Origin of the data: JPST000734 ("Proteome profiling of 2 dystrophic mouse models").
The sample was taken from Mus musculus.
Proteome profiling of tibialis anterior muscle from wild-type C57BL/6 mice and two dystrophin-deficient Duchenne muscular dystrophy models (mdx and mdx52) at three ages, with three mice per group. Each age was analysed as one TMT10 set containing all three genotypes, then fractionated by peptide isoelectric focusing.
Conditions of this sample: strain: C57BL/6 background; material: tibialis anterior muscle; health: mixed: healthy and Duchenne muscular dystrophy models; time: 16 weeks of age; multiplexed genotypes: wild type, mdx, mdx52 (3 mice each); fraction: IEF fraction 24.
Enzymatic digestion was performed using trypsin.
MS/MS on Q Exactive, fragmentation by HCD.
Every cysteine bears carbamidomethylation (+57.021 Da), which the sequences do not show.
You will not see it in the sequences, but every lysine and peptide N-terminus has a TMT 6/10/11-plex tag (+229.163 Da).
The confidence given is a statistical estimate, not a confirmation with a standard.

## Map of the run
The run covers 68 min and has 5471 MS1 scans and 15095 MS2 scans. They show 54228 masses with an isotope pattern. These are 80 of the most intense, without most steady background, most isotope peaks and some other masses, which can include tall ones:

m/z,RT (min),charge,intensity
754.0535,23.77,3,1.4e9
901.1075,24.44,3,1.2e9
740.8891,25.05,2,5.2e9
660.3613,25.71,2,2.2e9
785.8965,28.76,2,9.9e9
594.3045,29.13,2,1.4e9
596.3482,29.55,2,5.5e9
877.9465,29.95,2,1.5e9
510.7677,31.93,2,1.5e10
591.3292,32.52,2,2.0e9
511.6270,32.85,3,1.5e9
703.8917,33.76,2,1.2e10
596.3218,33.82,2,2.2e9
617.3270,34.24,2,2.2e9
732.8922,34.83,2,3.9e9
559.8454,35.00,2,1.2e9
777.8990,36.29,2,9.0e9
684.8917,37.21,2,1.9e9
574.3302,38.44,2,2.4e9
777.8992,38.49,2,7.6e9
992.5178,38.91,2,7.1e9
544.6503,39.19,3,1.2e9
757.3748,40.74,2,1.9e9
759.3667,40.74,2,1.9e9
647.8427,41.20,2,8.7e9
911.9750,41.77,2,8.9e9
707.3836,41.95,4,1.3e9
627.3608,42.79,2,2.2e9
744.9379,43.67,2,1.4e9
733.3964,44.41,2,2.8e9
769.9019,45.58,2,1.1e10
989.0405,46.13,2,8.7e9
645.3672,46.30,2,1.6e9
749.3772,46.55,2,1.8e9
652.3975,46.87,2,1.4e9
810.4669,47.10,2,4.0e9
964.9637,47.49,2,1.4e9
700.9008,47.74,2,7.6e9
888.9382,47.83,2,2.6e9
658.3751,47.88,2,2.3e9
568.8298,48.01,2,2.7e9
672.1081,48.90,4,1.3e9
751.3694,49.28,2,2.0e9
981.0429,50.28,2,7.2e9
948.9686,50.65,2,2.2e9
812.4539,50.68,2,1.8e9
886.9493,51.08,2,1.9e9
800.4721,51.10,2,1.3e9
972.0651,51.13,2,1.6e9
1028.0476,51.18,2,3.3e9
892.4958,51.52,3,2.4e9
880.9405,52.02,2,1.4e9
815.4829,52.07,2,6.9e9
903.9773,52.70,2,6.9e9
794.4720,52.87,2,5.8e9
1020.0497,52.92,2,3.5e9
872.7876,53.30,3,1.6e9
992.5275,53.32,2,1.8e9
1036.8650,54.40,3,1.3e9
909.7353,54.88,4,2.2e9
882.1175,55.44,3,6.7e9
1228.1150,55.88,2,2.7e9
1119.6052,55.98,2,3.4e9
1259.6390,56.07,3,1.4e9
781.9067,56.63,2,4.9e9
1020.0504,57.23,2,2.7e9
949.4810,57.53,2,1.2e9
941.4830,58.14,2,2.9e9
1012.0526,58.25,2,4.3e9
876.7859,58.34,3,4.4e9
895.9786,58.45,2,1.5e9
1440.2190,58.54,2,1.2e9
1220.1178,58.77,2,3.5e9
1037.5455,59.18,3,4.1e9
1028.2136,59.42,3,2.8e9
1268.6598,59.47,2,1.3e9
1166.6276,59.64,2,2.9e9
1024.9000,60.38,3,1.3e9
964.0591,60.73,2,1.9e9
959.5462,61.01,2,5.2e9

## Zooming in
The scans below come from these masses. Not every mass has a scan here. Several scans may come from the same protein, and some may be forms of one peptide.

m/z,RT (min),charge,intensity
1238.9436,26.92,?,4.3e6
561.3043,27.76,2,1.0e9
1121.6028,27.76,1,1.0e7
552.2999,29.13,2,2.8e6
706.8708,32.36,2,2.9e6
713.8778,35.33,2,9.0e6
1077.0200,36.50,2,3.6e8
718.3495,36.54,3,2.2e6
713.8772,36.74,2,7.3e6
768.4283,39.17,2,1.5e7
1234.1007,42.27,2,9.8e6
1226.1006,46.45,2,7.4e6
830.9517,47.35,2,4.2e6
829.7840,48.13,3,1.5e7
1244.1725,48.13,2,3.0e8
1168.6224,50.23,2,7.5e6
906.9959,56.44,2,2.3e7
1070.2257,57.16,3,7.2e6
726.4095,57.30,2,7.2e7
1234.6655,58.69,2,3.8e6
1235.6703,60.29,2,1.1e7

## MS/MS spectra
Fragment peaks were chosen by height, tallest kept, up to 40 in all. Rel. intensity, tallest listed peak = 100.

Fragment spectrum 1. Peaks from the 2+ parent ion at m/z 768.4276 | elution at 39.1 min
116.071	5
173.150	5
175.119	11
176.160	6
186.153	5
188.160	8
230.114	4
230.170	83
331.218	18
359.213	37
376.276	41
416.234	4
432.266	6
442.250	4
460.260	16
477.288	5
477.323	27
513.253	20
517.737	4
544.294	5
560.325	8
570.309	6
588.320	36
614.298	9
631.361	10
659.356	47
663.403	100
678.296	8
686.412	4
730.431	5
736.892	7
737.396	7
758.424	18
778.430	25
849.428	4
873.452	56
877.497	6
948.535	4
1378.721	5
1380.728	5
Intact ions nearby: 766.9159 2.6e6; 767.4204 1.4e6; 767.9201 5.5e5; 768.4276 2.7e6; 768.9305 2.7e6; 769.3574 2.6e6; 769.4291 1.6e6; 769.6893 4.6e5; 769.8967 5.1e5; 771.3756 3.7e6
Candidate: ETQAVN[+0.9840]WTK (confidence 99%)
Peak identities: 230.114 is int TQ; 230.170 is tag ion; 331.218 is a(1); 359.213 is b(1); 376.276 is y(1); 432.266 is a(2); 442.250 is b(2)-18; 460.260 is b(2); 477.323 is y(2); 560.325 is a(3); 570.309 is b(3)-18; 588.320 is b(3); 631.361 is a(4); 659.356 is b(4); 663.403 is y(3); 730.431 is a(5); 758.424 is b(5); 778.430 is y(4); 873.452 is b(6); 877.497 is y(5); 948.535 is y(6)

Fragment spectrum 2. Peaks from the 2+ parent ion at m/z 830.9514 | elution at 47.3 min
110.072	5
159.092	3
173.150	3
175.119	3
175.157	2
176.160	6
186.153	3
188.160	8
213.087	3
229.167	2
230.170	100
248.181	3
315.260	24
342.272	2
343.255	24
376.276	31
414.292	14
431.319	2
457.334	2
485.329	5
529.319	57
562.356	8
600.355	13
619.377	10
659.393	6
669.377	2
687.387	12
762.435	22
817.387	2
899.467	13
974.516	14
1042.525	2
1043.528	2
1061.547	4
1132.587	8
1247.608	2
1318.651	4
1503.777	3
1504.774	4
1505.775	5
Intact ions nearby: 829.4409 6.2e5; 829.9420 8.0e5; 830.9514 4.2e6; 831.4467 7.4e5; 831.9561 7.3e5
Candidate: IADASPDE[+14.0157]GWK (confidence 90%)
Peak identities: 159.092 is imm(W); 213.087 is int PD; 230.170 is tag ion; 315.260 is a(1); 343.255 is b(1); 376.276 is y(1); 414.292 is b(2); 529.319 is b(3); 562.356 is y(2); 600.355 is b(4); 619.377 is y(3); 659.393 is a(5); 669.377 is b(5)-18; 687.387 is b(5); 762.435 is y(4); 899.467 is b(7); 974.516 is y(6); 1042.525 is b(8); 1043.528 is y(7)-18; 1061.547 is y(7); 1132.587 is y(8); 1247.608 is y(9); 1318.651 is y(10)

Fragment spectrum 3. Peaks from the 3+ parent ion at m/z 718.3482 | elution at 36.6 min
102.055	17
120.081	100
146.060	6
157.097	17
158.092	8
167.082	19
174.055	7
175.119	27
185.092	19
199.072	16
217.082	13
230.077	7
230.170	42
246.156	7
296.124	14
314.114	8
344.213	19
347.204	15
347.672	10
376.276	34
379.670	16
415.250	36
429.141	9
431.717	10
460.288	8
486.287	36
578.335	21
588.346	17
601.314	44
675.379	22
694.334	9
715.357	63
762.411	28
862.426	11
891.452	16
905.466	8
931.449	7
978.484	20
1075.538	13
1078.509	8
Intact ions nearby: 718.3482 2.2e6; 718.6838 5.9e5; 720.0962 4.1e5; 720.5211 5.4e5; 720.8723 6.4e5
Candidate: NAADNFSEPSESSGAITAR (confidence 99%)
Peak identities: 102.055 is imm(E); 120.081 is imm(F); 157.097 is int PS-28; 158.092 is y(1)-17; 167.082 is int PS-18; 175.119 is y(1); 185.092 is int PS; 199.072 is int SE-18; 217.082 is int SE; 230.077 is int DN; 230.170 is tag ion; 246.156 is y(2); 344.213 is b(1); 347.204 is y(3); 415.250 is b(2); 460.288 is y(4); 486.287 is b(3); 588.346 is y(6); 601.314 is b(4); 675.379 is y(7); 715.357 is b(5); 762.411 is y(8); 862.426 is b(6); 891.452 is y(9); 931.449 is b(7)-18; 978.484 is y(10); 1075.538 is y(11); 1078.509 is b(8)

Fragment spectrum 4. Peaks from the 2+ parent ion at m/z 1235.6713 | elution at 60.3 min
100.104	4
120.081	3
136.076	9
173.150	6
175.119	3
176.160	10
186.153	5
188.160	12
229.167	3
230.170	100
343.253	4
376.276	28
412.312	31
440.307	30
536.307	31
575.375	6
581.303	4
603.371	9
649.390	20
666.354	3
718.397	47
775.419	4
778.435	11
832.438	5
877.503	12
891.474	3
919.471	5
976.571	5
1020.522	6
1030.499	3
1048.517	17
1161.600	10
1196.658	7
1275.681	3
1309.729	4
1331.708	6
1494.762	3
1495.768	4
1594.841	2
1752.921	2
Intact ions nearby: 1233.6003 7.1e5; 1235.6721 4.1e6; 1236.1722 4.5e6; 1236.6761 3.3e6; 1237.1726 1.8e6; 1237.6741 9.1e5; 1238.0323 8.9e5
Candidate: PIYDGGSEILGYVVEICK (confidence 99%)
Peak identities: 136.076 is imm(Y); 230.170 is tag ion; 376.276 is y(1); 412.312 is a(2); 440.307 is b(2); 536.307 is y(2); 575.375 is a(3); 603.371 is b(3); 649.390 is y(3); 718.397 is b(4); 775.419 is b(5); 778.435 is y(4); 832.438 is b(6); 877.503 is y(5); 891.474 is a(7); 919.471 is b(7); 976.571 is y(6); 1020.522 is a(8); 1030.499 is b(8)-18; 1048.517 is b(8); 1161.600 is b(9); 1196.658 is y(8); 1309.729 is y(9); 1331.708 is b(11); 1494.762 is b(12); 1495.768 is b(12) M+1

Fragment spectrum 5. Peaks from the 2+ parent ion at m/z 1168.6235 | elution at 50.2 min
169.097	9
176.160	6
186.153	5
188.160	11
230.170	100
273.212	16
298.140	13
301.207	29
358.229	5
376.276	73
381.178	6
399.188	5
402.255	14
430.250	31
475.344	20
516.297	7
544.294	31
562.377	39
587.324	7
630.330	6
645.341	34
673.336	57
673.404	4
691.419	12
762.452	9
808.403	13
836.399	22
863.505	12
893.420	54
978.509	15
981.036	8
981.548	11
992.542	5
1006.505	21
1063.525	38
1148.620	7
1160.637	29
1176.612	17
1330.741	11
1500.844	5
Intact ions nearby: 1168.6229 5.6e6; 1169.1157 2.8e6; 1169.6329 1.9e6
Candidate: AENEYGIGLPAETAESVK (confidence 99%)
Peak identities: 169.097 is int PA; 230.170 is tag ion; 273.212 is a(1); 298.140 is int PAE; 301.207 is b(1); 376.276 is y(1); 399.188 is int PAET; 402.255 is a(2); 430.250 is b(2); 475.344 is y(2); 516.297 is a(3); 544.294 is b(3); 562.377 is y(3); 645.341 is a(4); 673.336 is b(4); 673.404 is y(4)-18; 691.419 is y(4); 762.452 is y(5); 808.403 is a(5); 836.399 is b(5); 863.505 is y(6); 893.420 is b(6); 978.509 is a(7); 992.542 is y(7); 1006.505 is b(7); 1063.525 is b(8); 1148.620 is a(9); 1160.637 is y(9); 1176.612 is b(9); 1330.741 is y(11); 1500.844 is y(13)

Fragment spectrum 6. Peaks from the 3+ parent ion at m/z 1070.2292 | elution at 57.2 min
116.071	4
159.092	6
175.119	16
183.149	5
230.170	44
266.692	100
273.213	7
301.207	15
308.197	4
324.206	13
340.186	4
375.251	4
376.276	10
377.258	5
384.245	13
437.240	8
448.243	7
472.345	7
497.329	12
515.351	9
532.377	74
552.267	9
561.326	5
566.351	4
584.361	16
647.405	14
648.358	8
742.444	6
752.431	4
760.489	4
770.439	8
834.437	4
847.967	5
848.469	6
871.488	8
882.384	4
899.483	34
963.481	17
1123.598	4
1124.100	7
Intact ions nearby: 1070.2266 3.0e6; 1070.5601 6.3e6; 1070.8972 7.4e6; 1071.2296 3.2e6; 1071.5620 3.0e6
Candidate: AM[+15.9949]LSWEPPLEDGGSEITNYIIDKR (confidence 90%)
Peak identities: 159.092 is imm(W); 175.119 is y(1); 230.170 is tag ion; 266.692 is y(2)^2; 273.213 is a(1); 301.207 is b(1); 308.197 is int PPL; 324.206 is y(3)^2; 340.186 is int PLE; 384.245 is b(2)-64; 437.240 is int EPPL; 448.243 is b(2); 497.329 is b(3)-64; 515.351 is y(2)-17; 532.377 is y(2); 552.267 is int PPLED; 561.326 is b(3); 584.361 is b(4)-64; 647.405 is y(3); 648.358 is b(4); 760.489 is y(4); 770.439 is b(5)-64; 834.437 is b(5); 847.967 is y(13)^2; 848.469 is y(13)^2 M+1; 899.483 is b(6)-64; 963.481 is b(6); 1123.598 is y(18)^2; 1124.100 is y(18)^2 M+1

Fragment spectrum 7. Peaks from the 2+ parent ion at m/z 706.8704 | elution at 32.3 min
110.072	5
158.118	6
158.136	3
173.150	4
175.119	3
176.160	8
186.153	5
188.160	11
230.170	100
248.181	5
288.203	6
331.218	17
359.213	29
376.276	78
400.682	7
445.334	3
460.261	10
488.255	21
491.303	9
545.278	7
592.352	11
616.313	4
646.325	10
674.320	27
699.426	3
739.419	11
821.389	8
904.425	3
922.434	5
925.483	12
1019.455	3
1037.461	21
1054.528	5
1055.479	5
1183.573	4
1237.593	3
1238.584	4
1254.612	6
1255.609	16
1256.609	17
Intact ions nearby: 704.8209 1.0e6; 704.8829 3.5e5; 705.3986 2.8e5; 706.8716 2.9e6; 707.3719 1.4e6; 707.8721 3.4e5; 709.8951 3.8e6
Candidate: EEGEFTDK (confidence 99%)
Peak identities: 230.170 is tag ion; 331.218 is a(1); 359.213 is b(1); 376.276 is y(1); 460.261 is a(2); 488.255 is b(2); 491.303 is y(2); 545.278 is b(3); 592.352 is y(3); 646.325 is a(4); 674.320 is b(4); 739.419 is y(4); 821.389 is b(5); 904.425 is b(6)-18; 922.434 is b(6); 925.483 is y(6); 1019.455 is b(7)-18; 1037.461 is b(7); 1054.528 is y(7)

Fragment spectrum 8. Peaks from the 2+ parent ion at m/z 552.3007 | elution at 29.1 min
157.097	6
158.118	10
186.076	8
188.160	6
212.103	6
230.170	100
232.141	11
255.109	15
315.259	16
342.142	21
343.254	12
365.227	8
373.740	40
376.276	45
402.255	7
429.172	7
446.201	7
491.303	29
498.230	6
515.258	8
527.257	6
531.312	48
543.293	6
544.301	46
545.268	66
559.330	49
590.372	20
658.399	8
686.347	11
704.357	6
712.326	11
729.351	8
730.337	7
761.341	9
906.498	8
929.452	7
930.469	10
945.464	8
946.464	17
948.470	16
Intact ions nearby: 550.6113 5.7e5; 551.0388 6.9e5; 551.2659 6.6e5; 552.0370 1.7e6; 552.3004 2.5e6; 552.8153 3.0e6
Candidate: ITDVSSD[-18.0106]R (confidence 30%) / something unlisted (confidence 70%)
Peak identities: 230.170 is tag ion; 255.109 is y(2)-17; 315.259 is a(1); 342.142 is y(3)-17; 343.254 is b(1); 429.172 is y(4)-17; 446.201 is y(4); 527.257 is y(5)-18; 543.293 is precursor-18^2; 545.268 is y(5); 559.330 is b(3); 658.399 is b(4); 761.341 is y(7)

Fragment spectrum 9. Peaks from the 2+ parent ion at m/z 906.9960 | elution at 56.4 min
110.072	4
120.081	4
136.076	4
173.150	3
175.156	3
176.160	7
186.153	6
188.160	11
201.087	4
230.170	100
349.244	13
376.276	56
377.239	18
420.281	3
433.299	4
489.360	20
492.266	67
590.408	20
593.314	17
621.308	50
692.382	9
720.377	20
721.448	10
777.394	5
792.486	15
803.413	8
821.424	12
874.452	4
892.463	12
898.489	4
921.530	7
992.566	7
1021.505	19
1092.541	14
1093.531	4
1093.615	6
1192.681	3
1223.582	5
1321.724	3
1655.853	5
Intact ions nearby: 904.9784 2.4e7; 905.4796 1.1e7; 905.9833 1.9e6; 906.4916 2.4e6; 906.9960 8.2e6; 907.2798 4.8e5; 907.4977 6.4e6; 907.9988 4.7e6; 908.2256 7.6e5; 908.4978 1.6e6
Candidate: FDEVTAEAMTLK (confidence 99%)
Peak identities: 120.081 is imm(F); 201.087 is int AE; 230.170 is tag ion; 349.244 is a(1); 376.276 is y(1); 377.239 is b(1); 489.360 is y(2); 492.266 is b(2); 590.408 is y(3); 593.314 is a(3); 621.308 is b(3); 692.382 is a(4); 720.377 is b(4); 721.448 is y(4); 792.486 is y(5); 803.413 is b(5)-18; 821.424 is b(5); 874.452 is b(6)-18; 892.463 is b(6); 898.489 is precursor-17^2; 921.530 is y(6); 992.566 is y(7); 1021.505 is b(7); 1092.541 is b(8); 1093.615 is y(8); 1192.681 is y(9); 1223.582 is b(9); 1321.724 is y(10)

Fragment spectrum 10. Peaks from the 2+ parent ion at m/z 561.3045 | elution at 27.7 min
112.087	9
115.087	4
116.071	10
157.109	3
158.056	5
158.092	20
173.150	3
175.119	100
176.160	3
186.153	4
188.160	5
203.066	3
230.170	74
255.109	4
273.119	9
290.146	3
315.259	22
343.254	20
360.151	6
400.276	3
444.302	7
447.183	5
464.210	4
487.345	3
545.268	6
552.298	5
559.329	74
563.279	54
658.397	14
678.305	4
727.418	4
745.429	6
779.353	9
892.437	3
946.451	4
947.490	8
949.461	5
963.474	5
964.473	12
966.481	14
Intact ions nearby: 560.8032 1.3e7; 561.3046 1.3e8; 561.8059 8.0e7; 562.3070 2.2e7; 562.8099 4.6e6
Candidate: ITDVSSDR (confidence 99%)
Peak identities: 112.087 is imm(R-17); 157.109 is y(1)-18; 158.092 is y(1)-17; 175.119 is y(1); 203.066 is int SD; 230.170 is tag ion; 273.119 is y(2)-17; 290.146 is y(2); 315.259 is a(1); 343.254 is b(1); 360.151 is y(3)-17; 444.302 is b(2); 447.183 is y(4)-17; 464.210 is y(4); 545.268 is y(5)-18; 552.298 is precursor-18^2; 559.329 is b(3); 563.279 is y(5); 658.397 is b(4); 678.305 is y(6); 727.418 is b(5)-18; 745.429 is b(5); 779.353 is y(7); 947.490 is b(7)

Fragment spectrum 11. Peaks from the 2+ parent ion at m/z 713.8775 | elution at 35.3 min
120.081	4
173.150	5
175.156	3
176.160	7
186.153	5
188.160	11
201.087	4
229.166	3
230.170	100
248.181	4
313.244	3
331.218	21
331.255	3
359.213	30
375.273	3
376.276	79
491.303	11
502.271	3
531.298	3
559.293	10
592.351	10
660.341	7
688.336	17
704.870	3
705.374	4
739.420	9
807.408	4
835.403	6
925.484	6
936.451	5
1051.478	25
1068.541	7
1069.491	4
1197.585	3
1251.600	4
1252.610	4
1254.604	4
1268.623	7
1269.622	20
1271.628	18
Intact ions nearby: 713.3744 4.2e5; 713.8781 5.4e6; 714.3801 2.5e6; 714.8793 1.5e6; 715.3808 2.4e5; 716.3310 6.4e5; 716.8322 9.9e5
Relative to scan 7, this peptide measures about 14.01 Da heavier. Shared peaks include scan 7's b(1), y(1), y(2), y(3), y(4) and y(6). Shifted by that mass: that scan's b(2) to 502.271, b(3) to 559.293, b(4) to 688.336, b(5) to 835.403, b(6) to 936.451.
Candidate: EE[+14.0157]GEFTDK (confidence 90%)
Peak identities: 120.081 is imm(F); 201.087 is int E[+14.0157]G; 230.170 is tag ion; 331.218 is a(1); 359.213 is b(1); 376.276 is y(1); 491.303 is y(2); 502.271 is b(2); 531.298 is a(3); 559.293 is b(3); 592.351 is y(3); 660.341 is a(4); 688.336 is b(4); 704.870 is precursor-18^2; 705.374 is precursor-18^2 M+1; 739.420 is y(4); 807.408 is a(5); 835.403 is b(5); 925.484 is y(6); 936.451 is b(6); 1051.478 is b(7); 1068.541 is y(7)

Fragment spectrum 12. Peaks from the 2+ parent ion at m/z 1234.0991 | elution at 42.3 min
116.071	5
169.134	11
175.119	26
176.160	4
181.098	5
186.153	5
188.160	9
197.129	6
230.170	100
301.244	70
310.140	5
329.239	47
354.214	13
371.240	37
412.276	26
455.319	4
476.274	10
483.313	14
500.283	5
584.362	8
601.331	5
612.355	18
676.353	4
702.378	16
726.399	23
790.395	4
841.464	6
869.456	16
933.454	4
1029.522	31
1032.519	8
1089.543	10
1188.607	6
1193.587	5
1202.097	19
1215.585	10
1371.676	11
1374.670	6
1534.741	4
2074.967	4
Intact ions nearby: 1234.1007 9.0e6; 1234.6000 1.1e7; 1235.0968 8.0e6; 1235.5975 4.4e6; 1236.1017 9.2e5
Candidate: VM[+15.9949]AENE[+14.0157]YGVGEPTETTEPVR (confidence 90%)
Peak identities: 169.134 is int PV-28; 175.119 is y(1); 197.129 is int PV; 230.170 is tag ion; 301.244 is a(1); 329.239 is b(1); 354.214 is y(3)-17; 371.240 is y(3); 412.276 is b(2)-64; 476.274 is b(2); 483.313 is b(3)-64; 500.283 is y(4); 601.331 is y(5); 612.355 is b(4)-64; 676.353 is b(4); 702.378 is y(6); 726.399 is b(5)-64; 790.395 is b(5); 869.456 is b(6)-64; 933.454 is b(6); 1029.522 is y(9); 1032.519 is b(7)-64; 1089.543 is b(8)-64; 1188.607 is b(9)-64; 1202.097 is precursor-64^2; 1215.585 is y(11); 1371.676 is y(13); 1374.670 is b(11)-64; 1534.741 is y(14); 2074.967 is y(19)-64

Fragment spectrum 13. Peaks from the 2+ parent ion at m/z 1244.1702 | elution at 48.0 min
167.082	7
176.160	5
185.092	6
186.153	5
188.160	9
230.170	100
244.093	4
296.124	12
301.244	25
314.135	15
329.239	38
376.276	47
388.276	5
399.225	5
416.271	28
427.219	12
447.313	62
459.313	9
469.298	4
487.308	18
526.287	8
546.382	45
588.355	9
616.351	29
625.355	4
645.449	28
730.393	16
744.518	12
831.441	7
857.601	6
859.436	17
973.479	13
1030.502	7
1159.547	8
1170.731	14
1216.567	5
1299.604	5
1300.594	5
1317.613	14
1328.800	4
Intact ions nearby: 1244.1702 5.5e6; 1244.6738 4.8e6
Candidate: VSAENENGEGTPSEIVVVAK (confidence 99%)
Peak identities: 167.082 is int PS-18; 185.092 is int PS; 230.170 is tag ion; 244.093 is int EN; 296.124 is int PSE-18; 301.244 is a(1); 314.135 is int PSE; 329.239 is b(1); 376.276 is y(1); 388.276 is a(2); 416.271 is b(2); 427.219 is int PSEI; 447.313 is y(2); 459.313 is a(3); 469.298 is b(3)-18; 487.308 is b(3); 526.287 is int PSEIV; 546.382 is y(3); 588.355 is a(4); 616.351 is b(4); 625.355 is int PSEIVV; 645.449 is y(4); 730.393 is b(5); 744.518 is y(5); 831.441 is a(6); 857.601 is y(6); 859.436 is b(6); 973.479 is b(7); 1030.502 is b(8); 1159.547 is b(9); 1170.731 is y(9); 1216.567 is b(10); 1299.604 is b(11)-18; 1300.594 is b(11)-17; 1317.613 is b(11); 1328.800 is y(11)

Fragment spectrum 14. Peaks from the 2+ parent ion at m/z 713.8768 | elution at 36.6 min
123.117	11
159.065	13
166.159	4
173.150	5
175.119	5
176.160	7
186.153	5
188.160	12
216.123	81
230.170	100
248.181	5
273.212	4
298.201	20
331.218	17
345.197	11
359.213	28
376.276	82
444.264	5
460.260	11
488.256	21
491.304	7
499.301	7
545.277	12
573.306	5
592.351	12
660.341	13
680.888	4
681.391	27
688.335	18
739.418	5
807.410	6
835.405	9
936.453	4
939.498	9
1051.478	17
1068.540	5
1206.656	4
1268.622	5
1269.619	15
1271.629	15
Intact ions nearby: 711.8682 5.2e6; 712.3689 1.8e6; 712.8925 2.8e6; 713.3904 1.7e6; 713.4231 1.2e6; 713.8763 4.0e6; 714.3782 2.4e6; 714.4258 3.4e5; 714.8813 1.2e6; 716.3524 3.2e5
Same precursor as scan 11. A modification may sit on another residue here, which would move the fragments between the two sites. Shared peaks include scan 11's b(5), b(6), b(7), y(1), y(2), y(3), y(4) and y(7).
Candidate: EEGE[+14.0157]FTDK (confidence 90%)
Peak identities: 230.170 is tag ion; 331.218 is a(1); 359.213 is b(1); 376.276 is y(1); 460.260 is a(2); 488.256 is b(2); 491.304 is y(2); 545.277 is b(3); 592.351 is y(3); 660.341 is a(4); 688.335 is b(4); 739.418 is y(4); 807.410 is a(5); 835.405 is b(5); 936.453 is b(6); 939.498 is y(6); 1051.478 is b(7); 1068.540 is y(7)

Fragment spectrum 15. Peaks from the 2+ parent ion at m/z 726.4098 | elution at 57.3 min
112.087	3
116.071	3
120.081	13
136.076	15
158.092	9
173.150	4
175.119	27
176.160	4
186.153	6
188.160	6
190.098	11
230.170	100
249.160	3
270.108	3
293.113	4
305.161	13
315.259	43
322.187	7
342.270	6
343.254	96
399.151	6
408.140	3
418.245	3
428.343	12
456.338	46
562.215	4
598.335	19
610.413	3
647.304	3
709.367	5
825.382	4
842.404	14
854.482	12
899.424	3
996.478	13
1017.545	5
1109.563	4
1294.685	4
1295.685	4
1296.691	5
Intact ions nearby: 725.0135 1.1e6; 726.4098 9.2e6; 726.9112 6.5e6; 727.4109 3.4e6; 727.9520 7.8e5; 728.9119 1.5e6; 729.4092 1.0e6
Candidate: LLPGN[+0.9840]EYIFR (confidence 98%)
Peak identities: 112.087 is imm(R-17); 120.081 is imm(F); 136.076 is imm(Y); 158.092 is y(1)-17; 175.119 is y(1); 230.170 is tag ion; 270.108 is int PGN[+0.9840]; 293.113 is int EY; 305.161 is y(2)-17; 315.259 is a(1); 322.187 is y(2); 343.254 is b(1); 399.151 is int PGN[+0.9840]E; 408.140 is int N[+0.9840]EY; 418.245 is y(3)-17; 428.343 is a(2); 456.338 is b(2); 562.215 is int PGN[+0.9840]EY; 598.335 is y(4); 610.413 is b(4); 709.367 is y(5)-18; 825.382 is y(6)-17; 842.404 is y(6); 854.482 is b(6); 899.424 is y(7); 996.478 is y(8); 1017.545 is b(7); 1109.563 is y(9)

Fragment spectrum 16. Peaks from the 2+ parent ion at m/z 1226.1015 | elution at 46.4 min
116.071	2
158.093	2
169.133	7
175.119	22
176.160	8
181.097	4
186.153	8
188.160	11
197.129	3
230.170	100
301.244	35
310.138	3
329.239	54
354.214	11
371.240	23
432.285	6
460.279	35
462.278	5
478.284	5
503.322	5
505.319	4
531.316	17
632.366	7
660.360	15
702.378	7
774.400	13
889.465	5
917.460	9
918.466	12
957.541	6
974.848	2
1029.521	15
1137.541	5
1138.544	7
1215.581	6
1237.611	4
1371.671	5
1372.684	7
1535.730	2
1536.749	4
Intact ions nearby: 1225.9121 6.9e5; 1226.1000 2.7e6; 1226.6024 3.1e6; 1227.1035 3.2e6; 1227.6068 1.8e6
Compared with scan 12, the neutral mass is about 16.00 Da lighter. Recurring here: scan 12's b(1), y(1), y(3), y(6), y(9), y(11) and y(13). Shifted by that mass: that scan's b(2) to 460.279, b(4) to 660.360, b(5) to 774.400, b(6) to 917.460.
Candidate: VMAENE[+14.0157]YGVGEPTETTEPVR (confidence 90%)
Peak identities: 158.093 is y(1)-17; 169.133 is int PV-28; 175.119 is y(1); 197.129 is int PV; 230.170 is tag ion; 301.244 is a(1); 329.239 is b(1); 354.214 is y(3)-17; 371.240 is y(3); 432.285 is a(2); 460.279 is b(2); 503.322 is a(3); 531.316 is b(3); 632.366 is a(4); 660.360 is b(4); 702.378 is y(6); 774.400 is b(5); 889.465 is a(6); 917.460 is b(6); 1029.521 is y(9); 1137.541 is b(8); 1215.581 is y(11); 1371.671 is y(13); 1372.684 is y(13) M+1

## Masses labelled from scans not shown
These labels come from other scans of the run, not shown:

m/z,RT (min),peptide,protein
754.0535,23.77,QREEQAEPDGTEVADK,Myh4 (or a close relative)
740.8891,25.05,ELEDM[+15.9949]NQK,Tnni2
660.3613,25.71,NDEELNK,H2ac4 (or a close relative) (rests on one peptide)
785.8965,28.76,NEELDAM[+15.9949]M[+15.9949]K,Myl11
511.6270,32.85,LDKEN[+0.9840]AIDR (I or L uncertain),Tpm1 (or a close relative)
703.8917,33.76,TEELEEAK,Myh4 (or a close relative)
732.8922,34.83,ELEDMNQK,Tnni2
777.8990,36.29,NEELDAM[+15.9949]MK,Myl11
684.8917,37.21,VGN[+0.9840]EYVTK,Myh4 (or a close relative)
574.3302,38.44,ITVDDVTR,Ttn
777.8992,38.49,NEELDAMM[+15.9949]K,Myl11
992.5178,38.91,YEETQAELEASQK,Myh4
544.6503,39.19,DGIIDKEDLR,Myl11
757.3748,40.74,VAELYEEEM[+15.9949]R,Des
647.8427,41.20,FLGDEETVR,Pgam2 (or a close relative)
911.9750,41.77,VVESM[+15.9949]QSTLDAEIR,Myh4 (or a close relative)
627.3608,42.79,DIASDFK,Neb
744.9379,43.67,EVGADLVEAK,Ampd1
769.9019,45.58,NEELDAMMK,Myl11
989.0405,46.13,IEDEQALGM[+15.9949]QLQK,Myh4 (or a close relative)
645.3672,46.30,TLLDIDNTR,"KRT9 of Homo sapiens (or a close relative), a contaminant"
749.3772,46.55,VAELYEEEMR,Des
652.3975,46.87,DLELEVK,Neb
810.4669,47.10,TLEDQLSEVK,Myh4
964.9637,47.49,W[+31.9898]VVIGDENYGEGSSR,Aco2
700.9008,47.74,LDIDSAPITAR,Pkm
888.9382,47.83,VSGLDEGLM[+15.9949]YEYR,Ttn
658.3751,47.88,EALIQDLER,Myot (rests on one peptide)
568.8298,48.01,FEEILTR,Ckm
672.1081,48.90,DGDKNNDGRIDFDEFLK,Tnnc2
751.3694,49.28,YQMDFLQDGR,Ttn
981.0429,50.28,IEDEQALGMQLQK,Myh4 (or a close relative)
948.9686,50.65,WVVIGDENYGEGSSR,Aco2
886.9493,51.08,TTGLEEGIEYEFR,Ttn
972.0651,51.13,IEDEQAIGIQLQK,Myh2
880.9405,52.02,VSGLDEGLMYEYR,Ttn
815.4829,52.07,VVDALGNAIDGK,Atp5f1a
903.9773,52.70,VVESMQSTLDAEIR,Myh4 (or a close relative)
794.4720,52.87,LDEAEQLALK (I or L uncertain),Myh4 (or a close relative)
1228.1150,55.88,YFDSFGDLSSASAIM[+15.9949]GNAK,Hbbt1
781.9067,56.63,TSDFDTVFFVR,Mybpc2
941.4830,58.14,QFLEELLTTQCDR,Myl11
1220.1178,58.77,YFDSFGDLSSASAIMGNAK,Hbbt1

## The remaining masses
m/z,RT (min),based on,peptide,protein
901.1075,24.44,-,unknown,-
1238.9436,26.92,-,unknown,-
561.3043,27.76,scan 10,ITDVSSDR,Ttn
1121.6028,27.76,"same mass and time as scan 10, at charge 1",ITDVSSDR,Ttn
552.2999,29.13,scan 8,ITDVSSD[-18.0106]R (only a guess),"Ttn, if the peptide is right"
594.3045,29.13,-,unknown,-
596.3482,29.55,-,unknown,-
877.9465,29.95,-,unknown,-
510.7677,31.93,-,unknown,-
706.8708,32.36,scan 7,EEGEFTDK,Ttn
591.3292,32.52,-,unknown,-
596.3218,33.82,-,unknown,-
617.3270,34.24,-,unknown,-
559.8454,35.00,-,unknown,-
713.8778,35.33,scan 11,EE[+14.0157]GEFTDK,Ttn
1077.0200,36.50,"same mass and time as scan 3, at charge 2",NAADNFSEPSESSGAITAR,Ttn
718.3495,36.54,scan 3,NAADNFSEPSESSGAITAR,Ttn
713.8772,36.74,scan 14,EEGE[+14.0157]FTDK,Ttn
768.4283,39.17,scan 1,ETQAVN[+0.9840]WTK,Ttn
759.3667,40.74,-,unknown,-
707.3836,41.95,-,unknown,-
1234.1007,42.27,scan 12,VM[+15.9949]AENE[+14.0157]YGVGEPTETTEPVR,Ttn
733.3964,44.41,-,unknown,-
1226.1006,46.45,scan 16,VMAENE[+14.0157]YGVGEPTETTEPVR,Ttn
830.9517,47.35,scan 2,IADASPDE[+14.0157]GWK,Ttn
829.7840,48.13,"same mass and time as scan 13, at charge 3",VSAENENGEGTPSEIVVVAK,Ttn
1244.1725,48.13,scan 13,VSAENENGEGTPSEIVVVAK,Ttn
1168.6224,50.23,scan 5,AENEYGIGLPAETAESVK,Ttn
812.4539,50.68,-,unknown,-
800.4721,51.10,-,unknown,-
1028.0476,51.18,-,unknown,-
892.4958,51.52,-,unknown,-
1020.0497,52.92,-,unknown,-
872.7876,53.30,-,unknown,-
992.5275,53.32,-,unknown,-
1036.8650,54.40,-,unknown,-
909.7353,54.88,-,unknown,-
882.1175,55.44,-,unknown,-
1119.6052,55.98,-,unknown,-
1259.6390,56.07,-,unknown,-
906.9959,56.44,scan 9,FDEVTAEAMTLK,Ttn
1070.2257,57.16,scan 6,AM[+15.9949]LSWEPPLEDGGSEITNYIIDKR,Ttn
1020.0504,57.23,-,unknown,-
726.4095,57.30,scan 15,LLPGN[+0.9840]EYIFR,Ttn
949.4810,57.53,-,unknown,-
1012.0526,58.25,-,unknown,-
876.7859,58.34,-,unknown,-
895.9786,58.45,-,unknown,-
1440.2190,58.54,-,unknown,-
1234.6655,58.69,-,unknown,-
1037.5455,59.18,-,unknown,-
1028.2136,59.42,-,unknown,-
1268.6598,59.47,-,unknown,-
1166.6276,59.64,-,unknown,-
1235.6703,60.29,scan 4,PIYDGGSEILGYVVEICK,Ttn
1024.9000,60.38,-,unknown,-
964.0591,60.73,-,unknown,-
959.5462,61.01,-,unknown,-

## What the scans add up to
- Scans 1, 2, 3, 4, 5, 6, 7, 9, 10, 11, 12, 13, 14, 15 and 16: 12 peptides of Titin (Ttn, A2ASS6). These scans cover residues 20094-20101, 20328-20338, 21194-21217, 21317-21325, 21744-21763, 21874-21885, 22730-22749, 23816-23833, 25732-25749, 25850-25857, 26470-26488 and 26655-26664 of its 35213 residues. Scan 8 may belong here too.